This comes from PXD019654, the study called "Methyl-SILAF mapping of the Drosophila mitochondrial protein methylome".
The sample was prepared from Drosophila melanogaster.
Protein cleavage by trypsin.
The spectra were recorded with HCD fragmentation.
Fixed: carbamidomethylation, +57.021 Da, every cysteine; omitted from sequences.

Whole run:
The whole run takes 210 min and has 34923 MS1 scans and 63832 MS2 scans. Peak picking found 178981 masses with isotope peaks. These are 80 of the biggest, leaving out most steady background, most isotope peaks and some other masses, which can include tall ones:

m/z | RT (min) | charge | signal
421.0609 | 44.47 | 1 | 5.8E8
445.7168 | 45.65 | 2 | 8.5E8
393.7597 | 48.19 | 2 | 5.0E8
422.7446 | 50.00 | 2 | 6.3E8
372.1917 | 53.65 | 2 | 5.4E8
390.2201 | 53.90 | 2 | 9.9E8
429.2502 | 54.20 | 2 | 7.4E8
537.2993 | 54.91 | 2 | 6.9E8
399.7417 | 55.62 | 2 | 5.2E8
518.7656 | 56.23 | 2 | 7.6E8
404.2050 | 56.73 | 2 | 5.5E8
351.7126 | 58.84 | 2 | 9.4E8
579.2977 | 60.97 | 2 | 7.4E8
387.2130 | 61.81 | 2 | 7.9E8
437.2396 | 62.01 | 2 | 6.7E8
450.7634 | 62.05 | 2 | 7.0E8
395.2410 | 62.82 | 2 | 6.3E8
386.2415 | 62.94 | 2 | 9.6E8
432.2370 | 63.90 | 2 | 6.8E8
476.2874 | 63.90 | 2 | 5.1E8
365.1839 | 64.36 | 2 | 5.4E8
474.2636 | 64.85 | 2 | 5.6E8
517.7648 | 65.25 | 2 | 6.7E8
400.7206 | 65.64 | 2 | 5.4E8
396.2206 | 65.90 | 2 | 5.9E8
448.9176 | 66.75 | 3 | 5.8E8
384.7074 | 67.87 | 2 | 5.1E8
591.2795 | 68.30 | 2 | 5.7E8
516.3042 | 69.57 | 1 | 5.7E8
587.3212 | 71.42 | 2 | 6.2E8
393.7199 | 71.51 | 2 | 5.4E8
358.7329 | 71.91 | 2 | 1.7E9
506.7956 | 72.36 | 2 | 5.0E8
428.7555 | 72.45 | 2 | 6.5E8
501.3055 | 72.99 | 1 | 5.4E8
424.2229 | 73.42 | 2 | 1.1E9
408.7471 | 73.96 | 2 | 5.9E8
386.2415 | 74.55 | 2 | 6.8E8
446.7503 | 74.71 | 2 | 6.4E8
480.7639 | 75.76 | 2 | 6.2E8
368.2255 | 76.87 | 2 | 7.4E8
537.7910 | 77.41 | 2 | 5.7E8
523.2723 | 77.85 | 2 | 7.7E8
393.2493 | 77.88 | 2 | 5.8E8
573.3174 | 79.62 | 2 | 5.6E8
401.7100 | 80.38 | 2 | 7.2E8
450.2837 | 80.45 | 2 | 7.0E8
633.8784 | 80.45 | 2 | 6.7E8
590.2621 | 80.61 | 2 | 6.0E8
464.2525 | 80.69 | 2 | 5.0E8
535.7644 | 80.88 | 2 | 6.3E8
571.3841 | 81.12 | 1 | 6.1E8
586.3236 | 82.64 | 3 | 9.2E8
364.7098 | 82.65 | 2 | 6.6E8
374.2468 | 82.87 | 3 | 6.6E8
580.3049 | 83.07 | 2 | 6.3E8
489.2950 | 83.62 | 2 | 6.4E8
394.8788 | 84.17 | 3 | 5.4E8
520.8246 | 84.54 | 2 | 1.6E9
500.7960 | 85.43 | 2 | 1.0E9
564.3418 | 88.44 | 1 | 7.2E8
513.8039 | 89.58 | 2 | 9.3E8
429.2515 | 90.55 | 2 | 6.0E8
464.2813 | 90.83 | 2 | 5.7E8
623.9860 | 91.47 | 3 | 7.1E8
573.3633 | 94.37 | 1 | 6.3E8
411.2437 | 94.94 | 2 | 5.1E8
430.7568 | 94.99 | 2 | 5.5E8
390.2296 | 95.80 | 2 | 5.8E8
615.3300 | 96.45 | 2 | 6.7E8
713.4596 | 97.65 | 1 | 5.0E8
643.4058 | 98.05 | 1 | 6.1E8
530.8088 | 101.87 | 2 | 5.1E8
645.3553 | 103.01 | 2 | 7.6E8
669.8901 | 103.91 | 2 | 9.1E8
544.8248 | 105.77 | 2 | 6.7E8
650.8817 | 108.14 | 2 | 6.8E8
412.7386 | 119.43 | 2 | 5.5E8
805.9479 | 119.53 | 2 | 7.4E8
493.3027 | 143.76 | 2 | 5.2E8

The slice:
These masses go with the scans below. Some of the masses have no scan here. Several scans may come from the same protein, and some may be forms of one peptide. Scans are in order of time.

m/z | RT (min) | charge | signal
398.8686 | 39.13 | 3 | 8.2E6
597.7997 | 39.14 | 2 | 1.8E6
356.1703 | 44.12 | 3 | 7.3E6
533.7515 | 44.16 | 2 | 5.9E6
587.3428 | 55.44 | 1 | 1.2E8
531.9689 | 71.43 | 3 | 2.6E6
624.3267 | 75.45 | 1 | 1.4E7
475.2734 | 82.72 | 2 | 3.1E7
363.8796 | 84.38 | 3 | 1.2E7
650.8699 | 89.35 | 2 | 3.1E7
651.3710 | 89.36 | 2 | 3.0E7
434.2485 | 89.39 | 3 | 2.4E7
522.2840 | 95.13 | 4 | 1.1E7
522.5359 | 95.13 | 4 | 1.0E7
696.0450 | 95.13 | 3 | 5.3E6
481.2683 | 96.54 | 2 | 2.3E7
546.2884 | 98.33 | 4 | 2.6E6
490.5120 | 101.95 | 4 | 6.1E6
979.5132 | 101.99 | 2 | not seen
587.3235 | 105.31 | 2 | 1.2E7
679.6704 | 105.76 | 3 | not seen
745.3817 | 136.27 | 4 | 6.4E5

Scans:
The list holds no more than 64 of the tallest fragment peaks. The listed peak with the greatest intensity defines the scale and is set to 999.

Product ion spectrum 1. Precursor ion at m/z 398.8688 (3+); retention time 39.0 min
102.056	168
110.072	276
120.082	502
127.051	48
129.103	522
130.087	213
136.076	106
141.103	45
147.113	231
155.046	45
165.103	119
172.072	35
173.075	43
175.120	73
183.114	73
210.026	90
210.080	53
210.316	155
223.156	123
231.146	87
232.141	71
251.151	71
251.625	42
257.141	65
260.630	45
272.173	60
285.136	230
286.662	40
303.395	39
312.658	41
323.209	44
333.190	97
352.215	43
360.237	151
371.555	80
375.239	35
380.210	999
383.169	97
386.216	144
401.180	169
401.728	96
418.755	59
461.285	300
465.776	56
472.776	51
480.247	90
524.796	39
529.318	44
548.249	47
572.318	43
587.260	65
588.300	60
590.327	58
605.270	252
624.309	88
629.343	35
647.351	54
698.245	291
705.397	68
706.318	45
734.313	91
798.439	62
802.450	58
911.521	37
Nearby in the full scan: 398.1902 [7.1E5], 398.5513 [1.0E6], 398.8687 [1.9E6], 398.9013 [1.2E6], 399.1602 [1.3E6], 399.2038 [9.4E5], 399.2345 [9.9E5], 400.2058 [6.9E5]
Leading candidate: ERDFGETGRK
Probability correct: 0.99
Protein: Gamma-butyrobetaine dioxygenase (Dmel\CG14630, Q9W5B5)
Annotation:
102.056	168	a1
110.072	276	unassigned
120.082	502	imm F
127.051	48	unassigned
129.103	522	y1-H2O
130.087	213	y1-NH3
136.076	106	unassigned
141.103	45	unassigned
147.113	231	y1
155.046	45	unassigned
165.103	119	unassigned
172.072	35	unassigned
173.075	43	unassigned
175.120	73	unassigned
183.114	73	unassigned
210.026	90	unassigned
210.080	53	unassigned
210.316	155	unassigned
223.156	123	unassigned
231.146	87	y4++
232.141	71	unassigned
251.151	71	unassigned
251.625	42	unassigned
257.141	65	unassigned
260.630	45	unassigned
272.173	60	unassigned
285.136	230	unassigned
286.662	40	y5-H2O++
303.395	39	unassigned
312.658	41	unassigned
323.209	44	unassigned
333.190	97	unassigned
352.215	43	unassigned
360.237	151	y3
371.555	80	unassigned
375.239	35	unassigned
380.210	999	unassigned
383.169	97	b3-H2O
386.216	144	unassigned
401.180	169	b3
401.728	96	unassigned
418.755	59	unassigned
461.285	300	y4
465.776	56	unassigned
472.776	51	unassigned
480.247	90	unassigned
524.796	39	unassigned
529.318	44	unassigned
548.249	47	b4
572.318	43	y5-H2O
587.260	65	b5-H2O
588.300	60	unassigned
590.327	58	y5
605.270	252	b5
624.309	88	unassigned
629.343	35	y6-H2O
647.351	54	y6
698.245	291	unassigned
705.397	68	unassigned
706.318	45	a6
734.313	91	b6
798.439	62	unassigned
802.450	58	unassigned
911.521	37	unassigned

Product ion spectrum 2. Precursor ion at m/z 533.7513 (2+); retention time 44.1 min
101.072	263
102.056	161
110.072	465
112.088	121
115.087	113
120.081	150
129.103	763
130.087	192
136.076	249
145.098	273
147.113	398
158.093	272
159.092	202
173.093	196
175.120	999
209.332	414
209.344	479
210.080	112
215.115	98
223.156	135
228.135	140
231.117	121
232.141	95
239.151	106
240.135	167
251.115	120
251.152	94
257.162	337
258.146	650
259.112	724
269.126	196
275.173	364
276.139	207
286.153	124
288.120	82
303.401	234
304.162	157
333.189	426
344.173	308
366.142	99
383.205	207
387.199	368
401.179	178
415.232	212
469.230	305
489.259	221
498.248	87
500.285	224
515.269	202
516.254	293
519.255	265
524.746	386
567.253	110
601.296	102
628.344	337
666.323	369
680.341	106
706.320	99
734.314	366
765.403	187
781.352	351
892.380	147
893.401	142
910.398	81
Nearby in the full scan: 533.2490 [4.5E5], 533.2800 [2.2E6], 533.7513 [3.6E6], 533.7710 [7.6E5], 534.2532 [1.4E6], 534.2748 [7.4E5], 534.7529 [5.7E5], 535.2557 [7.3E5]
Compared with scan 1, this peptide measures about 128.10 Da lighter. The peaks in common include that scan's b3 and b6. Moved by the same mass: scan 1's y3 to 232.141 (y2 here), y4 to 333.189 (y3 here), y6 to 519.255 (y5 here).
Leading candidate: ERDFGETGR
Probability correct: 0.99
Protein: Gamma-butyrobetaine dioxygenase (Dmel\CG14630, Q9W5B5)
Annotation:
101.072	263	unassigned
102.056	161	a1
110.072	465	unassigned
112.088	121	imm R-NH3
115.087	113	unassigned
120.081	150	imm F
129.103	763	unassigned
130.087	192	unassigned
136.076	249	unassigned
145.098	273	unassigned
147.113	398	unassigned
158.093	272	y1-NH3
159.092	202	unassigned
173.093	196	unassigned
175.120	999	y1
209.332	414	unassigned
209.344	479	unassigned
210.080	112	unassigned
215.115	98	y2-NH3
223.156	135	unassigned
228.135	140	unassigned
231.117	121	unassigned
232.141	95	y2
239.151	106	unassigned
240.135	167	unassigned
251.115	120	unassigned
251.152	94	unassigned
257.162	337	unassigned
258.146	650	unassigned
259.112	724	unassigned
269.126	196	b2-NH3
275.173	364	unassigned
276.139	207	unassigned
286.153	124	b2
288.120	82	int(GET)
303.401	234	unassigned
304.162	157	unassigned
333.189	426	y3
344.173	308	unassigned
366.142	99	unassigned
383.205	207	unassigned
387.199	368	unassigned
401.179	178	b3
415.232	212	unassigned
469.230	305	y8++
489.259	221	unassigned
498.248	87	unassigned
500.285	224	unassigned
515.269	202	unassigned
516.254	293	unassigned
519.255	265	y5
524.746	386	p-H2O++
567.253	110	unassigned
601.296	102	unassigned
628.344	337	unassigned
666.323	369	y6
680.341	106	unassigned
706.320	99	a6
734.314	366	b6
765.403	187	unassigned
781.352	351	y7
892.380	147	b8
893.401	142	unassigned
910.398	81	unassigned

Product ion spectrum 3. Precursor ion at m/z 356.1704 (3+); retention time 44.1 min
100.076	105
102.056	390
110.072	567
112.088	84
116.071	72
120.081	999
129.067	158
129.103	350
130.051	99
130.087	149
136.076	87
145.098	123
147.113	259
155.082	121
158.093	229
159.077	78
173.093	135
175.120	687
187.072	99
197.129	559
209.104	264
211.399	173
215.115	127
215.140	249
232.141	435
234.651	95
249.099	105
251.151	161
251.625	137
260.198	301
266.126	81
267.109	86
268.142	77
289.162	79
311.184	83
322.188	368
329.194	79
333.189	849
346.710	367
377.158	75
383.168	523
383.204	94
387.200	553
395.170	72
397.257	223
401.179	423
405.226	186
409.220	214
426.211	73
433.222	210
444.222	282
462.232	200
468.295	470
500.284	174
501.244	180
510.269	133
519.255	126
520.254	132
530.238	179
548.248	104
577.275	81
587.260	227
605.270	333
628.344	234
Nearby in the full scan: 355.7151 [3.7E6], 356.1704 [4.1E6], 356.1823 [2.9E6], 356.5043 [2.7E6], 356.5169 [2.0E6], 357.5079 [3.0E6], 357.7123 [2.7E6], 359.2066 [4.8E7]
The same neutral mass as scan 2, in a different charge state and at about the same time. The peaks in common include that scan's b3, y1, y2, y3 and y5.
Leading candidate: ERDFGETGR
Probability correct: 0.99
Protein: Gamma-butyrobetaine dioxygenase (Dmel\CG14630, Q9W5B5)
Annotation:
100.076	105	unassigned
102.056	390	a1
110.072	567	unassigned
112.088	84	imm R-NH3
116.071	72	unassigned
120.081	999	imm F
129.067	158	unassigned
129.103	350	unassigned
130.051	99	unassigned
130.087	149	unassigned
136.076	87	unassigned
145.098	123	unassigned
147.113	259	unassigned
155.082	121	unassigned
158.093	229	y1-NH3
159.077	78	int(TG)
173.093	135	unassigned
175.120	687	y1
187.072	99	int(GE)
197.129	559	unassigned
209.104	264	unassigned
211.399	173	unassigned
215.115	127	y2-NH3
215.140	249	unassigned
232.141	435	y2
234.651	95	unassigned
249.099	105	unassigned
251.151	161	unassigned
251.625	137	unassigned
260.198	301	unassigned
266.126	81	unassigned
267.109	86	unassigned
268.142	77	b2-H2O
289.162	79	unassigned
311.184	83	unassigned
322.188	368	unassigned
329.194	79	unassigned
333.189	849	y3
346.710	367	unassigned
377.158	75	unassigned
383.168	523	b3-H2O
383.204	94	unassigned
387.200	553	unassigned
395.170	72	unassigned
397.257	223	unassigned
401.179	423	b3
405.226	186	unassigned
409.220	214	unassigned
426.211	73	unassigned
433.222	210	unassigned
444.222	282	y4-H2O
462.232	200	y4
468.295	470	unassigned
500.284	174	unassigned
501.244	180	y5-H2O
510.269	133	unassigned
519.255	126	y5
520.254	132	a4
530.238	179	b4-H2O
548.248	104	b4
577.275	81	a5
587.260	227	b5-H2O
605.270	333	b5
628.344	234	unassigned

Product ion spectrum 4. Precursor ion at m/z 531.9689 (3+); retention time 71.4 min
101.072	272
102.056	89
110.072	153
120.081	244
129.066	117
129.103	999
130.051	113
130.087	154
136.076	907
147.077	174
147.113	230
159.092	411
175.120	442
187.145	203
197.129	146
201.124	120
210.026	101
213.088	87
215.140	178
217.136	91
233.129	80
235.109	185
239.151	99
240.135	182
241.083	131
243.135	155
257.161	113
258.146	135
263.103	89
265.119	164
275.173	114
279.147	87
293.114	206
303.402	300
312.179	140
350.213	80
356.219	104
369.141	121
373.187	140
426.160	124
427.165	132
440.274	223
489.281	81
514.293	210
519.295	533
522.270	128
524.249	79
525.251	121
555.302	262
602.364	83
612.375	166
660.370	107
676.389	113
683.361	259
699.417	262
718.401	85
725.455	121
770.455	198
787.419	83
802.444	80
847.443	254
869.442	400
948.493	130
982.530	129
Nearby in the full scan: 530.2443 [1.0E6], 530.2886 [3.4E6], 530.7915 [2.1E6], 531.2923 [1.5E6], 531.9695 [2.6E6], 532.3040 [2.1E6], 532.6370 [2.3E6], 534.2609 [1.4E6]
Leading candidate: KQLEIIWQDKHR
Probability correct: 0.99
Protein: Gamma-butyrobetaine dioxygenase (Dmel\CG14630, Q9W5B5)
Annotation:
101.072	272	imm Q
102.056	89	imm E
110.072	153	imm H
120.081	244	unassigned
129.066	117	unassigned
129.103	999	unassigned
130.051	113	unassigned
130.087	154	unassigned
136.076	907	unassigned
147.077	174	unassigned
147.113	230	unassigned
159.092	411	imm W
175.120	442	y1
187.145	203	unassigned
197.129	146	unassigned
201.124	120	unassigned
210.026	101	unassigned
213.088	87	unassigned
215.140	178	unassigned
217.136	91	unassigned
233.129	80	unassigned
235.109	185	unassigned
239.151	99	b2-H2O
240.135	182	b2-NH3
241.083	131	unassigned
243.135	155	unassigned
257.161	113	b2
258.146	135	unassigned
263.103	89	unassigned
265.119	164	unassigned
275.173	114	unassigned
279.147	87	unassigned
293.114	206	unassigned
303.402	300	unassigned
312.179	140	y2
350.213	80	unassigned
356.219	104	int(LEI)
369.141	121	unassigned
373.187	140	unassigned
426.160	124	unassigned
427.165	132	unassigned
440.274	223	y3
489.281	81	unassigned
514.293	210	unassigned
519.295	533	unassigned
522.270	128	unassigned
524.249	79	unassigned
525.251	121	unassigned
555.302	262	y4
602.364	83	unassigned
612.375	166	b5
660.370	107	y10-H2O++
676.389	113	unassigned
683.361	259	y5
699.417	262	unassigned
718.401	85	unassigned
725.455	121	b6
770.455	198	unassigned
787.419	83	unassigned
802.444	80	unassigned
847.443	254	unassigned
869.442	400	y6
948.493	130	unassigned
982.530	129	y7

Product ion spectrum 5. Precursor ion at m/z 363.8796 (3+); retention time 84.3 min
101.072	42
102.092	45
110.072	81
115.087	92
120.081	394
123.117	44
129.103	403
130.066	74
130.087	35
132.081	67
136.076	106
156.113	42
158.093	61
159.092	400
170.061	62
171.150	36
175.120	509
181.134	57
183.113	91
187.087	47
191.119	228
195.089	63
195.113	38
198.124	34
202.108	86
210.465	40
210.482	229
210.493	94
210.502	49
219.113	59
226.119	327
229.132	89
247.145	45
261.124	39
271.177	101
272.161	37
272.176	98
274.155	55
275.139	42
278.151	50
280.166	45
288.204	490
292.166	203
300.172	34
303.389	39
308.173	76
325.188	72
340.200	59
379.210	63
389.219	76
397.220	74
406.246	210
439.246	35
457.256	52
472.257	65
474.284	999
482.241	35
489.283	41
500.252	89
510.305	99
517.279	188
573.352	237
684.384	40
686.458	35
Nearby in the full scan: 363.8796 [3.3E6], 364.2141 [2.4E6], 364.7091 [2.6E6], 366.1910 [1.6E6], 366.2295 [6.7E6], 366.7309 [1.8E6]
Leading candidate: KYPQVWLR
Probability correct: 0.99
Protein: Gamma-butyrobetaine dioxygenase (Dmel\CG14630, Q9W5B5)
Annotation:
101.072	42	imm Q
102.092	45	unassigned
110.072	81	unassigned
115.087	92	unassigned
120.081	394	unassigned
123.117	44	unassigned
129.103	403	unassigned
130.066	74	unassigned
130.087	35	unassigned
132.081	67	unassigned
136.076	106	imm Y
156.113	42	unassigned
158.093	61	y1-NH3
159.092	400	imm W
170.061	62	unassigned
171.150	36	unassigned
175.120	509	y1
181.134	57	unassigned
183.113	91	unassigned
187.087	47	unassigned
191.119	228	unassigned
195.089	63	unassigned
195.113	38	b3++
198.124	34	int(PQ-CO)
202.108	86	unassigned
210.465	40	unassigned
210.482	229	unassigned
210.493	94	unassigned
210.502	49	unassigned
219.113	59	unassigned
226.119	327	int(PQ)
229.132	89	y3-NH3++
247.145	45	unassigned
261.124	39	int(YP)
271.177	101	y2-NH3
272.161	37	unassigned
272.176	98	int(WL-CO)
274.155	55	b2-H2O
275.139	42	b2-NH3
278.151	50	unassigned
280.166	45	unassigned
288.204	490	y2
292.166	203	b2
300.172	34	int(WL)
303.389	39	unassigned
308.173	76	unassigned
325.188	72	int(PQV)
340.200	59	unassigned
379.210	63	unassigned
389.219	76	b3
397.220	74	unassigned
406.246	210	unassigned
439.246	35	unassigned
457.256	52	y3-NH3
472.257	65	unassigned
474.284	999	y3
482.241	35	unassigned
489.283	41	a4
500.252	89	b4-NH3
510.305	99	unassigned
517.279	188	b4
573.352	237	y4
684.384	40	y5-NH3
686.458	35	unassigned

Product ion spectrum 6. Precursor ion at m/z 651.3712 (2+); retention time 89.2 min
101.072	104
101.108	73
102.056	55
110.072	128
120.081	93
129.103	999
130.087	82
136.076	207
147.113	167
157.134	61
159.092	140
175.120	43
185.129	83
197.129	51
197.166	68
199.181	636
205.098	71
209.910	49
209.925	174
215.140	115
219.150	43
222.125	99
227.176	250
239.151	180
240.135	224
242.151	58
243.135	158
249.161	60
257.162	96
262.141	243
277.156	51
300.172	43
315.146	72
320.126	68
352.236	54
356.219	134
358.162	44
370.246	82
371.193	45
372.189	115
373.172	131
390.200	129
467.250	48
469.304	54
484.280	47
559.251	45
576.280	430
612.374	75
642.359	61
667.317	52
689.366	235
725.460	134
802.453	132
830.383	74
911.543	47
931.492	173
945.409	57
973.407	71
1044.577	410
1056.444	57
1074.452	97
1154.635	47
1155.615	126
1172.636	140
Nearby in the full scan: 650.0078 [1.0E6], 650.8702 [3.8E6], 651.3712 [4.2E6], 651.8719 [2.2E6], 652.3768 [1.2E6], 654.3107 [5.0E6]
Leading candidate: KQLEIIWQDK with an M+1 precursor
Probability correct: 0.99
Protein: Gamma-butyrobetaine dioxygenase (Dmel\CG14630, Q9W5B5)
Annotation:
101.072	104	imm Q
101.108	73	a1
102.056	55	imm E
110.072	128	unassigned
120.081	93	unassigned
129.103	999	y1-H2O
130.087	82	y1-NH3
136.076	207	unassigned
147.113	167	y1
157.134	61	unassigned
159.092	140	imm W
175.120	43	unassigned
185.129	83	unassigned
197.129	51	unassigned
197.166	68	unassigned
199.181	636	int(II-CO)
205.098	71	unassigned
209.910	49	unassigned
209.925	174	unassigned
215.140	115	int(LE-CO)
219.150	43	unassigned
222.125	99	unassigned
227.176	250	int(II)
239.151	180	b2-H2O
240.135	224	b2-NH3
242.151	58	int(QL)
243.135	158	int(LE)
249.161	60	unassigned
257.162	96	b2
262.141	243	y2
277.156	51	unassigned
300.172	43	int(IW)
315.146	72	int(WQ)
320.126	68	unassigned
352.236	54	b3-H2O
356.219	134	int(LEI)
358.162	44	unassigned
370.246	82	b3
371.193	45	int(QLE)
372.189	115	y3-H2O
373.172	131	y3-NH3
390.200	129	y3
467.250	48	unassigned
469.304	54	int(LEII)
484.280	47	int(QLEI)
559.251	45	y4-NH3
576.280	430	y4
612.374	75	b5
642.359	61	p-NH3++
667.317	52	unassigned
689.366	235	y5
725.460	134	b6
802.453	132	y6
830.383	74	unassigned
911.543	47	b7
931.492	173	y7
945.409	57	unassigned
973.407	71	unassigned
1044.577	410	y8
1056.444	57	unassigned
1074.452	97	unassigned
1154.635	47	b9
1155.615	126	y9-NH3
1172.636	140	y9

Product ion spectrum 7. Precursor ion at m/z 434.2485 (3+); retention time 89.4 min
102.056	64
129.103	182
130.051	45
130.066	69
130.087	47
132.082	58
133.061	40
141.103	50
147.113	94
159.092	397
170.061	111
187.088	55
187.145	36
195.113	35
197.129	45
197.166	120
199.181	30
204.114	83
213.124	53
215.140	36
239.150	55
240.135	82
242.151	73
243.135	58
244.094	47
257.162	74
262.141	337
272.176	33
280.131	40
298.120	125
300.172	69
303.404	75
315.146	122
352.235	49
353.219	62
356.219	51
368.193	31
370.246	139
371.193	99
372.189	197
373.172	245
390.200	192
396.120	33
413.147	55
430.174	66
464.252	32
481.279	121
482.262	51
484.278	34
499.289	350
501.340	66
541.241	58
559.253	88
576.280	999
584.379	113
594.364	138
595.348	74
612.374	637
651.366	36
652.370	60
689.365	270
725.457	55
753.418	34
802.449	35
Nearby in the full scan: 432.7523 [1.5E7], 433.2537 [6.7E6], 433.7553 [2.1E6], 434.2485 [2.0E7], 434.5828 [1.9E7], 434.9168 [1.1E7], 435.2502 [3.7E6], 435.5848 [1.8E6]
Relative to scan 4, this peptide measures about 293.16 Da lighter. Shared peaks include scan 4's b2, b5 and b6. Moved by the same mass: that scan's y3 to 147.113 (y1 here), y4 to 262.141 (y2 here), y5 to 390.200 (y3 here), y6 to 576.280 (y4 here), y7 to 689.365 (y5 here).
Leading candidate: KQLEIIWQDK
Probability correct: 0.99
Protein: Gamma-butyrobetaine dioxygenase (Dmel\CG14630, Q9W5B5)
Annotation:
102.056	64	imm E
129.103	182	y1-H2O
130.051	45	unassigned
130.066	69	unassigned
130.087	47	y1-NH3
132.082	58	unassigned
133.061	40	unassigned
141.103	50	unassigned
147.113	94	y1
159.092	397	imm W
170.061	111	unassigned
187.088	55	y3-NH3++
187.145	36	unassigned
195.113	35	unassigned
197.129	45	unassigned
197.166	120	unassigned
199.181	30	unassigned
204.114	83	unassigned
213.124	53	unassigned
215.140	36	int(LE-CO)
239.150	55	b2-H2O
240.135	82	b2-NH3
242.151	73	int(QL)
243.135	58	int(LE)
244.094	47	int(QD)
257.162	74	b2
262.141	337	y2
272.176	33	int(IW-CO)
280.131	40	y4-NH3++
298.120	125	unassigned
300.172	69	int(IW)
303.404	75	unassigned
315.146	122	int(WQ)
352.235	49	b3-H2O
353.219	62	b3-NH3
356.219	51	int(LEI)
368.193	31	unassigned
370.246	139	b3
371.193	99	int(QLE)
372.189	197	y3-H2O
373.172	245	y3-NH3
390.200	192	y3
396.120	33	unassigned
413.147	55	unassigned
430.174	66	int(WQD)
464.252	32	unassigned
481.279	121	b4-H2O
482.262	51	b4-NH3
484.278	34	int(QLEI)
499.289	350	b4
501.340	66	unassigned
541.241	58	unassigned
559.253	88	y4-NH3
576.280	999	y4
584.379	113	a5
594.364	138	b5-H2O
595.348	74	b5-NH3
612.374	637	b5
651.366	36	unassigned
652.370	60	unassigned
689.365	270	y5
725.457	55	b6
753.418	34	unassigned
802.449	35	y6

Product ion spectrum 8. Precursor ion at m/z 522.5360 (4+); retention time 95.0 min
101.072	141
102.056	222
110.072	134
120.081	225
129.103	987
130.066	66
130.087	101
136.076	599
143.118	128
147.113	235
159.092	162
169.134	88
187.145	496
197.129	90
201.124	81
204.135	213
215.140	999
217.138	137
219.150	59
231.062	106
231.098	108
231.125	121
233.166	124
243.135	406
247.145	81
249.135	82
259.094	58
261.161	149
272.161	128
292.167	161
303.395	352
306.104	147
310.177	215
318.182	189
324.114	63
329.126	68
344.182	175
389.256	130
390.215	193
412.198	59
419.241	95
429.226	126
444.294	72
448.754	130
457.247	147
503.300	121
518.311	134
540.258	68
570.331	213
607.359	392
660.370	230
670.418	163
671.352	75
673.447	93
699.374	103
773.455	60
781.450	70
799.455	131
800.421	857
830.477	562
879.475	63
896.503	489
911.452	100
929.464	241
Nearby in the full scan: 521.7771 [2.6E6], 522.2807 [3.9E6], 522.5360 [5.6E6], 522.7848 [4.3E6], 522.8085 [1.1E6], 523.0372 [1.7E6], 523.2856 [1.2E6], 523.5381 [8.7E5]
Leading candidate: KHYLEEVYKPPAQLWGK with an M+1 precursor
Probability correct: 0.99
Protein: Gamma-butyrobetaine dioxygenase (Dmel\CG14630, Q9W5B5)
Annotation:
101.072	141	imm Q
102.056	222	imm E
110.072	134	imm H
120.081	225	unassigned
129.103	987	y1-H2O
130.066	66	unassigned
130.087	101	y1-NH3
136.076	599	imm Y
143.118	128	unassigned
147.113	235	y1
159.092	162	imm W
169.134	88	unassigned
187.145	496	unassigned
197.129	90	unassigned
201.124	81	unassigned
204.135	213	y2
215.140	999	unassigned
217.138	137	unassigned
219.150	59	unassigned
231.062	106	unassigned
231.098	108	unassigned
231.125	121	unassigned
233.166	124	unassigned
243.135	406	unassigned
247.145	81	unassigned
249.135	82	b2-NH3
259.094	58	unassigned
261.161	149	unassigned
272.161	128	unassigned
292.167	161	unassigned
303.395	352	unassigned
306.104	147	unassigned
310.177	215	unassigned
318.182	189	unassigned
324.114	63	unassigned
329.126	68	unassigned
344.182	175	unassigned
389.256	130	unassigned
390.215	193	y3
412.198	59	b3-NH3
419.241	95	unassigned
429.226	126	b3
444.294	72	unassigned
448.754	130	y8++
457.247	147	unassigned
503.300	121	y4
518.311	134	unassigned
540.258	68	unassigned
570.331	213	unassigned
607.359	392	unassigned
660.370	230	unassigned
670.418	163	unassigned
671.352	75	b5
673.447	93	unassigned
699.374	103	unassigned
773.455	60	unassigned
781.450	70	unassigned
799.455	131	y7
800.421	857	unassigned
830.477	562	unassigned
879.475	63	y8-NH3
896.503	489	y8
911.452	100	unassigned
929.464	241	unassigned

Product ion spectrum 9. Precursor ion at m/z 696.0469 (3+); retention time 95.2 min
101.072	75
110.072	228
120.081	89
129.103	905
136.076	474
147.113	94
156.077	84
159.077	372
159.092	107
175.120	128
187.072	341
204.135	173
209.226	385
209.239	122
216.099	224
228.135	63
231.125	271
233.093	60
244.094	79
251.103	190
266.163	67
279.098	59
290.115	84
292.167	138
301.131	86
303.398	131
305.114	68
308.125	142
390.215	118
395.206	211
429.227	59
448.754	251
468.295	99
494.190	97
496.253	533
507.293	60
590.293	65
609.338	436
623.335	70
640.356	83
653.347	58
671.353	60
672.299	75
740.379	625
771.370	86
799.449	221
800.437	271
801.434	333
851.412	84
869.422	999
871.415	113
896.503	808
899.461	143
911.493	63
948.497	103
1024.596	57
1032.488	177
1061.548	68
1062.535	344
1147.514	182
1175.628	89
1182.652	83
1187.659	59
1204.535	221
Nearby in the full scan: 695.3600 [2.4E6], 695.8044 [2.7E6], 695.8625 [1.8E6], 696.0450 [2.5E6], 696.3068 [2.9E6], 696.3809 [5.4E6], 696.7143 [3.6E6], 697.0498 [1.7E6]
Leading candidate: KHYLEEVYKPPAQLWGK
Probability correct: 0.99
Protein: Gamma-butyrobetaine dioxygenase (Dmel\CG14630, Q9W5B5)
Annotation:
101.072	75	imm Q
110.072	228	imm H
120.081	89	unassigned
129.103	905	y1-H2O
136.076	474	imm Y
147.113	94	y1
156.077	84	unassigned
159.077	372	unassigned
159.092	107	imm W
175.120	128	unassigned
187.072	341	unassigned
204.135	173	y2
209.226	385	unassigned
209.239	122	unassigned
216.099	224	unassigned
228.135	63	unassigned
231.125	271	unassigned
233.093	60	unassigned
244.094	79	unassigned
251.103	190	unassigned
266.163	67	b2
279.098	59	unassigned
290.115	84	unassigned
292.167	138	unassigned
301.131	86	unassigned
303.398	131	unassigned
305.114	68	unassigned
308.125	142	unassigned
390.215	118	y3
395.206	211	unassigned
429.227	59	b3
448.754	251	y8++
468.295	99	unassigned
494.190	97	unassigned
496.253	533	unassigned
507.293	60	int(PPAQL)
590.293	65	unassigned
609.338	436	unassigned
623.335	70	unassigned
640.356	83	unassigned
653.347	58	b5-H2O
671.353	60	b5
672.299	75	unassigned
740.379	625	unassigned
771.370	86	unassigned
799.449	221	y7
800.437	271	unassigned
801.434	333	unassigned
851.412	84	unassigned
869.422	999	unassigned
871.415	113	unassigned
896.503	808	y8
899.461	143	b7
911.493	63	unassigned
948.497	103	unassigned
1024.596	57	y9
1032.488	177	unassigned
1061.548	68	unassigned
1062.535	344	b8
1147.514	182	unassigned
1175.628	89	unassigned
1182.652	83	unassigned
1187.659	59	y10
1204.535	221	unassigned

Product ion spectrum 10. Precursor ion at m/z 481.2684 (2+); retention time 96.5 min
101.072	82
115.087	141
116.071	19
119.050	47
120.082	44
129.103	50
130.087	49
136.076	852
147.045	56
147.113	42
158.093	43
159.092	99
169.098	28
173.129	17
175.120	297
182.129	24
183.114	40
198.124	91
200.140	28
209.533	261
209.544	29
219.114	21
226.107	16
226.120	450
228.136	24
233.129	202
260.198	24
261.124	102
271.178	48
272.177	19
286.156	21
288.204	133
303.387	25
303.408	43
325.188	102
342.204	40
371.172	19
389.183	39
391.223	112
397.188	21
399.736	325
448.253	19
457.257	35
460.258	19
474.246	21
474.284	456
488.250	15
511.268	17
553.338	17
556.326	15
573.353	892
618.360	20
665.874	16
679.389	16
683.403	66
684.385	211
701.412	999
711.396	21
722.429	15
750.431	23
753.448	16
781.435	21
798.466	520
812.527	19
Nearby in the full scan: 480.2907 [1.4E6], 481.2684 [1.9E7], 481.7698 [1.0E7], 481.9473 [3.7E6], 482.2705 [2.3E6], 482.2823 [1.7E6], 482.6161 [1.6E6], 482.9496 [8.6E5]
Against scan 5, this peptide measures about 128.09 Da lighter. The peaks in common include that scan's y1, y2, y3 and y4. Shifted by that mass: scan 5's b3 to 261.124 (b2 here), b4 to 389.183 (b3 here).
Leading candidate: YPQVWLR
Probability correct: 0.99
Protein: Gamma-butyrobetaine dioxygenase (Dmel\CG14630, Q9W5B5)
Annotation:
101.072	82	imm Q
115.087	141	unassigned
116.071	19	unassigned
119.050	47	unassigned
120.082	44	unassigned
129.103	50	unassigned
130.087	49	unassigned
136.076	852	imm Y
147.045	56	unassigned
147.113	42	unassigned
158.093	43	y1-NH3
159.092	99	imm W
169.098	28	unassigned
173.129	17	unassigned
175.120	297	y1
182.129	24	unassigned
183.114	40	unassigned
198.124	91	int(PQ-CO)
200.140	28	int(QV-CO)
209.533	261	unassigned
209.544	29	unassigned
219.114	21	unassigned
226.107	16	unassigned
226.120	450	int(PQ)
228.136	24	int(QV)
233.129	202	a2
260.198	24	unassigned
261.124	102	b2
271.178	48	y2-NH3
272.177	19	unassigned
286.156	21	int(VW)
288.204	133	y2
303.387	25	unassigned
303.408	43	unassigned
325.188	102	int(PQV)
342.204	40	unassigned
371.172	19	b3-H2O
389.183	39	b3
391.223	112	y6-NH3++
397.188	21	unassigned
399.736	325	y6++
448.253	19	unassigned
457.257	35	y3-NH3
460.258	19	a4
474.246	21	unassigned
474.284	456	y3
488.250	15	b4
511.268	17	int(PQVW)
553.338	17	unassigned
556.326	15	y4-NH3
573.353	892	y4
618.360	20	unassigned
665.874	16	unassigned
679.389	16	unassigned
683.403	66	unassigned
684.385	211	y5-NH3
701.412	999	y5
711.396	21	unassigned
722.429	15	unassigned
750.431	23	unassigned
753.448	16	unassigned
781.435	21	y6-NH3
798.466	520	y6
812.527	19	unassigned

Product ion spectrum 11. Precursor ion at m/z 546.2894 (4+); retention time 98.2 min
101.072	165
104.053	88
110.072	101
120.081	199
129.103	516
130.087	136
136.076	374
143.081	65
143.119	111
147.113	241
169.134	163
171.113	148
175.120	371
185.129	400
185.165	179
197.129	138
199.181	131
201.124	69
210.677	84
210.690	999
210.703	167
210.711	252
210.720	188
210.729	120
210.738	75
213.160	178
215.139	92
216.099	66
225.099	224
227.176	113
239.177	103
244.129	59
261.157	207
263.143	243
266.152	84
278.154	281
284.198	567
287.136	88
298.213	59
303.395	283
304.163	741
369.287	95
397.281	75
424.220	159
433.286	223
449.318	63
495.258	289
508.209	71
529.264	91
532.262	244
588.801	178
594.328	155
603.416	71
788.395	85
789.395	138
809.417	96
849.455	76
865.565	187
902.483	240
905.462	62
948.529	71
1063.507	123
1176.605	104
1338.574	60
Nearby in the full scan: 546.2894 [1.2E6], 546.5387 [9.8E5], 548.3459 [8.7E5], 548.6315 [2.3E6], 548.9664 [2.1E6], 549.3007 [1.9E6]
Leading candidate: SHWDRGPLNIPVSQVAYNK with an M+1 precursor
Probability correct: 0.99
Protein: Gamma-butyrobetaine dioxygenase (Dmel\CG14630, Q9W5B5)
Annotation:
101.072	165	imm Q
104.053	88	unassigned
110.072	101	imm H
120.081	199	unassigned
129.103	516	y1-H2O
130.087	136	y1-NH3
136.076	374	imm Y
143.081	65	unassigned
143.119	111	unassigned
147.113	241	y1
169.134	163	unassigned
171.113	148	unassigned
175.120	371	unassigned
185.129	400	unassigned
185.165	179	unassigned
197.129	138	unassigned
199.181	131	unassigned
201.124	69	unassigned
210.677	84	unassigned
210.690	999	unassigned
210.703	167	unassigned
210.711	252	unassigned
210.720	188	unassigned
210.729	120	unassigned
210.738	75	unassigned
213.160	178	unassigned
215.139	92	unassigned
216.099	66	unassigned
225.099	224	b2
227.176	113	unassigned
239.177	103	unassigned
244.129	59	y2-NH3
261.157	207	y2
263.143	243	unassigned
266.152	84	unassigned
278.154	281	unassigned
284.198	567	unassigned
287.136	88	unassigned
298.213	59	unassigned
303.395	283	unassigned
304.163	741	unassigned
369.287	95	unassigned
397.281	75	unassigned
424.220	159	y3
433.286	223	unassigned
449.318	63	unassigned
495.258	289	y4
508.209	71	unassigned
529.264	91	unassigned
532.262	244	b9++
588.801	178	b10++
594.328	155	y5
603.416	71	unassigned
788.395	85	unassigned
789.395	138	unassigned
809.417	96	y7
849.455	76	unassigned
865.565	187	unassigned
902.483	240	unassigned
905.462	62	unassigned
948.529	71	unassigned
1063.507	123	b9
1176.605	104	b10
1338.574	60	unassigned

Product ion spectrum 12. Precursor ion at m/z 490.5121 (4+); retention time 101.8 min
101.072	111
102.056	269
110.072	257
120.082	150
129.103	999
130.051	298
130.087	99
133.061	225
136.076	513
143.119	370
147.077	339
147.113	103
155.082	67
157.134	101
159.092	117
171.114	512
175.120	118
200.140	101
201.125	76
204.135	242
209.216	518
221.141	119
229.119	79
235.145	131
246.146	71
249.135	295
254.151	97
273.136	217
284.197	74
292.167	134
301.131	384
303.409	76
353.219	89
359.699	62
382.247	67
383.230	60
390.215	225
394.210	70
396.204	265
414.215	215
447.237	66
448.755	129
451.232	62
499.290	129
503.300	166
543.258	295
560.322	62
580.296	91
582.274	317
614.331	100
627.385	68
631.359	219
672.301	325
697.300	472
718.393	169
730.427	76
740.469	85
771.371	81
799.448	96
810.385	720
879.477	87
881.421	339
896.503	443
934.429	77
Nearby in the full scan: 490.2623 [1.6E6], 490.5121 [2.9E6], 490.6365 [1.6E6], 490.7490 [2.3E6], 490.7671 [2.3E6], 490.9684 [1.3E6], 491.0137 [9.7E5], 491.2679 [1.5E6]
Leading candidate: HYLEEVYKPPAQLWGK with an M+1 precursor
Probability correct: 0.99
Protein: Gamma-butyrobetaine dioxygenase (Dmel\CG14630, Q9W5B5)
Annotation:
101.072	111	imm Q
102.056	269	imm E
110.072	257	imm H
120.082	150	unassigned
129.103	999	y1-H2O
130.051	298	unassigned
130.087	99	y1-NH3
133.061	225	unassigned
136.076	513	imm Y
143.119	370	unassigned
147.077	339	unassigned
147.113	103	y1
155.082	67	unassigned
157.134	101	unassigned
159.092	117	imm W
171.114	512	unassigned
175.120	118	unassigned
200.140	101	unassigned
201.125	76	unassigned
204.135	242	y2
209.216	518	unassigned
221.141	119	unassigned
229.119	79	unassigned
235.145	131	unassigned
246.146	71	unassigned
249.135	295	unassigned
254.151	97	unassigned
273.136	217	a2
284.197	74	unassigned
292.167	134	unassigned
301.131	384	b2
303.409	76	unassigned
353.219	89	unassigned
359.699	62	unassigned
382.247	67	unassigned
383.230	60	unassigned
390.215	225	y3
394.210	70	int(PPAQ)
396.204	265	b3-H2O
414.215	215	b3
447.237	66	unassigned
448.755	129	y8++
451.232	62	unassigned
499.290	129	unassigned
503.300	166	y4
543.258	295	b4
560.322	62	unassigned
580.296	91	b9++
582.274	317	unassigned
614.331	100	y5-NH3
627.385	68	unassigned
631.359	219	y5
672.301	325	b5
697.300	472	unassigned
718.393	169	unassigned
730.427	76	unassigned
740.469	85	unassigned
771.371	81	b6
799.448	96	y7
810.385	720	unassigned
879.477	87	y8-NH3
881.421	339	unassigned
896.503	443	y8
934.429	77	b7

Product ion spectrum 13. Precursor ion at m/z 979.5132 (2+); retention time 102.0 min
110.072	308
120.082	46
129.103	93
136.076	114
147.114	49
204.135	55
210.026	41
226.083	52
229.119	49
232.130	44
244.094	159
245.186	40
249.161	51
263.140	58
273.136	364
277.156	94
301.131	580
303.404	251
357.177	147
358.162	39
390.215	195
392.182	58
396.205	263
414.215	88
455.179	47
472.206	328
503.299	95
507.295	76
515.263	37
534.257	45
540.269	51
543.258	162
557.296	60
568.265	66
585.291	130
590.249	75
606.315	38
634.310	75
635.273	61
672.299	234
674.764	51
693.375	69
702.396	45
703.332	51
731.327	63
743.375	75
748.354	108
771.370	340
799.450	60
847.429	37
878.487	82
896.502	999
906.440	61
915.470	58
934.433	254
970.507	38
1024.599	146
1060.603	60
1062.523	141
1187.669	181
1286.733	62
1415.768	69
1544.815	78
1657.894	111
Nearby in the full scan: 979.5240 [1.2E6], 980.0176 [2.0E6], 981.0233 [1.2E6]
Against scan 9, the neutral mass is about 128.11 Da lighter. Recurring here: scan 9's y1, y2, y3, y7, y8, y9 and y10. Shifted by that mass: that scan's b5 to 543.258 (b4 here), b7 to 771.370 (b6 here), b8 to 934.433 (b7 here).
Leading candidate: HYLEEVYKPPAQLWGK
Probability correct: 0.99
Protein: Gamma-butyrobetaine dioxygenase (Dmel\CG14630, Q9W5B5)
Annotation:
110.072	308	imm H
120.082	46	unassigned
129.103	93	y1-H2O
136.076	114	imm Y
147.114	49	y1
204.135	55	y2
210.026	41	unassigned
226.083	52	unassigned
229.119	49	int(EV)
232.130	44	unassigned
244.094	159	unassigned
245.186	40	unassigned
249.161	51	int(YL-CO)
263.140	58	int(VY)
273.136	364	a2
277.156	94	int(YL)
301.131	580	b2
303.404	251	unassigned
357.177	147	unassigned
358.162	39	int(EEV)
390.215	195	y3
392.182	58	int(EVY)
396.205	263	b3-H2O
414.215	88	b3
455.179	47	unassigned
472.206	328	unassigned
503.299	95	y4
507.295	76	int(PPAQL)
515.263	37	a4
534.257	45	unassigned
540.269	51	unassigned
543.258	162	b4
557.296	60	unassigned
568.265	66	unassigned
585.291	130	unassigned
590.249	75	unassigned
606.315	38	unassigned
634.310	75	unassigned
635.273	61	unassigned
672.299	234	b5
674.764	51	unassigned
693.375	69	int(PPAQLW)
702.396	45	y6
703.332	51	unassigned
731.327	63	unassigned
743.375	75	a6
748.354	108	unassigned
771.370	340	b6
799.450	60	y7
847.429	37	unassigned
878.487	82	unassigned
896.502	999	y8
906.440	61	a7
915.470	58	unassigned
934.433	254	b7
970.507	38	p-H2O++
1024.599	146	y9
1060.603	60	unassigned
1062.523	141	b8
1187.669	181	y10
1286.733	62	y11
1415.768	69	y12
1544.815	78	y13
1657.894	111	y14

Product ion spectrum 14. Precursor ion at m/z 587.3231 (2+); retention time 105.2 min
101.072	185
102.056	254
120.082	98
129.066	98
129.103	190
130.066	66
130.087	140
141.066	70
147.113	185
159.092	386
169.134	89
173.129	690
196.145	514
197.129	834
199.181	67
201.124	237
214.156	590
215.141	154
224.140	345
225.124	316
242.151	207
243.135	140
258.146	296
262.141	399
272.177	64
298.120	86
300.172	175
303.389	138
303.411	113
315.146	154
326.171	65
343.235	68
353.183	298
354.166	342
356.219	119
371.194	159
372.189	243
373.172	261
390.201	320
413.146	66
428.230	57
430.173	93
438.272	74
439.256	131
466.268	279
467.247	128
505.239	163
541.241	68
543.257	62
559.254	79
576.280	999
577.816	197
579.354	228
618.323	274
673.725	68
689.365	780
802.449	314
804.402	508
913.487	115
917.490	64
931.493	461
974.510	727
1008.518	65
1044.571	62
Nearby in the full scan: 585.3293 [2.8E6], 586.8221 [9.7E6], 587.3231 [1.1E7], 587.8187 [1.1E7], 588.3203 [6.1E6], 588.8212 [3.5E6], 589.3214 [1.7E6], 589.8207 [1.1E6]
Leading candidate: QLEIIWQDK with an M+1 precursor
Probability correct: 0.99
Protein: Gamma-butyrobetaine dioxygenase (Dmel\CG14630, Q9W5B5)
Annotation:
101.072	185	a1
102.056	254	imm E
120.082	98	unassigned
129.066	98	unassigned
129.103	190	y1-H2O
130.066	66	unassigned
130.087	140	y1-NH3
141.066	70	unassigned
147.113	185	y1
159.092	386	imm W
169.134	89	unassigned
173.129	690	unassigned
196.145	514	unassigned
197.129	834	unassigned
199.181	67	unassigned
201.124	237	unassigned
214.156	590	a2
215.141	154	int(LE-CO)
224.140	345	b2-H2O
225.124	316	b2-NH3
242.151	207	b2
243.135	140	int(LE)
258.146	296	unassigned
262.141	399	y2
272.177	64	int(IW-CO)
298.120	86	unassigned
300.172	175	int(IW)
303.389	138	unassigned
303.411	113	unassigned
315.146	154	int(WQ)
326.171	65	unassigned
343.235	68	unassigned
353.183	298	b3-H2O
354.166	342	b3-NH3
356.219	119	int(LEI)
371.194	159	b3
372.189	243	y3-H2O
373.172	261	y3-NH3
390.201	320	y3
413.146	66	unassigned
428.230	57	int(IWQ)
430.173	93	int(WQD)
438.272	74	unassigned
439.256	131	unassigned
466.268	279	b4-H2O
467.247	128	b4-NH3
505.239	163	unassigned
541.241	68	unassigned
543.257	62	int(IWQD)
559.254	79	y4-NH3
576.280	999	y4
577.816	197	p-H2O++
579.354	228	b5-H2O
618.323	274	unassigned
673.725	68	unassigned
689.365	780	y5
802.449	314	y6
804.402	508	unassigned
913.487	115	y7-H2O
917.490	64	unassigned
931.493	461	y7
974.510	727	unassigned
1008.518	65	b8-H2O
1044.571	62	y8

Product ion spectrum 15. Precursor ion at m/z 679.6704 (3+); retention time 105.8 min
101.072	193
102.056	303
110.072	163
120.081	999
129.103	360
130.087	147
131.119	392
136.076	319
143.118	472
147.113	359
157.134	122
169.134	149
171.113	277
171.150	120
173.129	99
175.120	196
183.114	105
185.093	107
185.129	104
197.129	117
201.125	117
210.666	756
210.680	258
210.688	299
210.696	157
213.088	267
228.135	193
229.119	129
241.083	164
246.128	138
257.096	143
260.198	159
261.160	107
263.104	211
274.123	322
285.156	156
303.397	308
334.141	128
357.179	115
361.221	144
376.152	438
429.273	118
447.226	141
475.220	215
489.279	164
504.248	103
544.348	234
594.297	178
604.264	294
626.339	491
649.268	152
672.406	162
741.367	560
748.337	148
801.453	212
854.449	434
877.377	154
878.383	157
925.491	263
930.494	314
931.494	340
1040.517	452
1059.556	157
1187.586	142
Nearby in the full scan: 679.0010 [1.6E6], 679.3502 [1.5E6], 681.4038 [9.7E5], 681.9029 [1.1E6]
Leading candidate: LCPDYVEVQEEQGNLLK with an M+3 precursor
Probability correct: 0.95
Protein: Gamma-butyrobetaine dioxygenase (Dmel\CG14630, Q9W5B5)
Annotation:
101.072	193	imm Q
102.056	303	imm E
110.072	163	unassigned
120.081	999	unassigned
129.103	360	y1-H2O
130.087	147	y1-NH3
131.119	392	unassigned
136.076	319	imm Y
143.118	472	unassigned
147.113	359	y1
157.134	122	unassigned
169.134	149	unassigned
171.113	277	unassigned
171.150	120	unassigned
173.129	99	unassigned
175.120	196	unassigned
183.114	105	unassigned
185.093	107	unassigned
185.129	104	unassigned
197.129	117	unassigned
201.125	117	unassigned
210.666	756	unassigned
210.680	258	unassigned
210.688	299	unassigned
210.696	157	unassigned
213.088	267	unassigned
228.135	193	unassigned
229.119	129	unassigned
241.083	164	unassigned
246.128	138	a2
257.096	143	unassigned
260.198	159	y2
261.160	107	unassigned
263.104	211	unassigned
274.123	322	b2
285.156	156	int(GNL)
303.397	308	unassigned
334.141	128	unassigned
357.179	115	int(EVQ)
361.221	144	unassigned
376.152	438	int(PDY)
429.273	118	unassigned
447.226	141	unassigned
475.220	215	int(PDYV)
489.279	164	unassigned
504.248	103	unassigned
544.348	234	y5
594.297	178	unassigned
604.264	294	int(PDYVE)
626.339	491	unassigned
649.268	152	b5
672.406	162	y6
741.367	560	unassigned
748.337	148	b6
801.453	212	y7
854.449	434	unassigned
877.377	154	b7
878.383	157	b7 isotope
925.491	263	unassigned
930.494	314	y8
931.494	340	y8 isotope
1040.517	452	unassigned
1059.556	157	unassigned
1187.586	142	unassigned

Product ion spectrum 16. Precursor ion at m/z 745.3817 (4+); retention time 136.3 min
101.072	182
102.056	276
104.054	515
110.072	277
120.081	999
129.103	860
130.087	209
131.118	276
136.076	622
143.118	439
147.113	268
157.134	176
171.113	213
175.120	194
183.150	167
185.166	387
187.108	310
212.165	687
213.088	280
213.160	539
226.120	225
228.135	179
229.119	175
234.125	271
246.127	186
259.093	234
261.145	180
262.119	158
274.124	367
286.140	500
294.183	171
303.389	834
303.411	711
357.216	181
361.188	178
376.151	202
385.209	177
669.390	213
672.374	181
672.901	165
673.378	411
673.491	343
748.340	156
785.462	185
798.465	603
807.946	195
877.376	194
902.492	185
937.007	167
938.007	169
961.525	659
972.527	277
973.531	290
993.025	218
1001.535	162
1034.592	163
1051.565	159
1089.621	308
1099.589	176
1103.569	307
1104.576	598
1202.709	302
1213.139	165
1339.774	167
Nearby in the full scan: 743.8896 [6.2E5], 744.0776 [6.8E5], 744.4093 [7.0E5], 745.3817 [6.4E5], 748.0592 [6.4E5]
Leading candidate: LCPDYVEVQEEQGNLLKYPQVWLR with an M+2 precursor
Probability correct: 0.70
Alternative assignments: LCPDYVEVQ(+0.98)EEQGNLLKYPQVWLR with an M+1 precursor (confidence 0.15)
Protein: Gamma-butyrobetaine dioxygenase (Dmel\CG14630, Q9W5B5)
Annotation (top candidate):
101.072	182	imm Q
102.056	276	imm E
104.054	515	unassigned
110.072	277	unassigned
120.081	999	unassigned
129.103	860	unassigned
130.087	209	unassigned
131.118	276	unassigned
136.076	622	imm Y
143.118	439	unassigned
147.113	268	unassigned
157.134	176	unassigned
171.113	213	unassigned
175.120	194	y1
183.150	167	unassigned
185.166	387	unassigned
187.108	310	unassigned
212.165	687	unassigned
213.088	280	unassigned
213.160	539	unassigned
226.120	225	unassigned
228.135	179	unassigned
229.119	175	unassigned
234.125	271	unassigned
246.127	186	a2
259.093	234	unassigned
261.145	180	unassigned
262.119	158	unassigned
274.124	367	b2
286.140	500	unassigned
294.183	171	unassigned
303.389	834	unassigned
303.411	711	unassigned
357.216	181	unassigned
361.188	178	unassigned
376.151	202	unassigned
385.209	177	unassigned
669.390	213	unassigned
672.374	181	unassigned
672.901	165	unassigned
673.378	411	unassigned
673.491	343	unassigned
748.340	156	b6
785.462	185	unassigned
798.465	603	y6
807.946	195	unassigned
877.376	194	b7
902.492	185	unassigned
937.007	167	y15++
938.007	169	unassigned
961.525	659	y7
972.527	277	unassigned
973.531	290	unassigned
993.025	218	unassigned
1001.535	162	unassigned
1034.592	163	unassigned
1051.565	159	unassigned
1089.621	308	y8
1099.589	176	unassigned
1103.569	307	unassigned
1104.576	598	unassigned
1202.709	302	y9
1213.139	165	unassigned
1339.774	167	unassigned

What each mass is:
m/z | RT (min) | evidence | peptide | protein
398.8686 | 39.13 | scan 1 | ERDFGETGRK | Gamma-butyrobetaine dioxygenase (Q9W5B5)
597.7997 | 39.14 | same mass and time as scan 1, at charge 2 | ERDFGETGRK | Gamma-butyrobetaine dioxygenase (Q9W5B5)
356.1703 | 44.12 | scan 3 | ERDFGETGR | Gamma-butyrobetaine dioxygenase (Q9W5B5)
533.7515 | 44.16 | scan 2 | ERDFGETGR | Gamma-butyrobetaine dioxygenase (Q9W5B5)
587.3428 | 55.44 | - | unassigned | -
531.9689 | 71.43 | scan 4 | KQLEIIWQDKHR | Gamma-butyrobetaine dioxygenase (Q9W5B5)
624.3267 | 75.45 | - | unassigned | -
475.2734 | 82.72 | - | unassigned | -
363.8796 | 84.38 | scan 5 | KYPQVWLR | Gamma-butyrobetaine dioxygenase (Q9W5B5)
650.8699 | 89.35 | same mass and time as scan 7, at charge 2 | KQLEIIWQDK | Gamma-butyrobetaine dioxygenase (Q9W5B5)
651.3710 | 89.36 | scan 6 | KQLEIIWQDK with an M+1 precursor | Gamma-butyrobetaine dioxygenase (Q9W5B5)
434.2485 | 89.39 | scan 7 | KQLEIIWQDK | Gamma-butyrobetaine dioxygenase (Q9W5B5)
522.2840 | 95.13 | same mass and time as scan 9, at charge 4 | KHYLEEVYKPPAQLWGK | Gamma-butyrobetaine dioxygenase (Q9W5B5)
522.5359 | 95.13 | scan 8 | KHYLEEVYKPPAQLWGK with an M+1 precursor | Gamma-butyrobetaine dioxygenase (Q9W5B5)
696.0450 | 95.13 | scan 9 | KHYLEEVYKPPAQLWGK | Gamma-butyrobetaine dioxygenase (Q9W5B5)
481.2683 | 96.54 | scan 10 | YPQVWLR | Gamma-butyrobetaine dioxygenase (Q9W5B5)
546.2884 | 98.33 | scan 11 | SHWDRGPLNIPVSQVAYNK with an M+1 precursor | Gamma-butyrobetaine dioxygenase (Q9W5B5)
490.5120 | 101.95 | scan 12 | HYLEEVYKPPAQLWGK with an M+1 precursor | Gamma-butyrobetaine dioxygenase (Q9W5B5)
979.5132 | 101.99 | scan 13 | HYLEEVYKPPAQLWGK | Gamma-butyrobetaine dioxygenase (Q9W5B5)
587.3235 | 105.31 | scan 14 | QLEIIWQDK with an M+1 precursor | Gamma-butyrobetaine dioxygenase (Q9W5B5)
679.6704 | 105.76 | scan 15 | LCPDYVEVQEEQGNLLK with an M+3 precursor | Gamma-butyrobetaine dioxygenase (Q9W5B5)
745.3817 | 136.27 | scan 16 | LCPDYVEVQEEQGNLLKYPQVWLR with an M+2 precursor (uncertain) | Gamma-butyrobetaine dioxygenase (Q9W5B5)

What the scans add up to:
- Scans 1, 2, 3, 4, 5, 6, 7, 8, 9, 10, 11, 12, 13, 14, 15 and 16: 12 peptides of Gamma-butyrobetaine dioxygenase (Dmel\CG14630, Q9W5B5). These scans cover residues 25-48, 66-84, 87-98 and 108-133 of its 406 residues.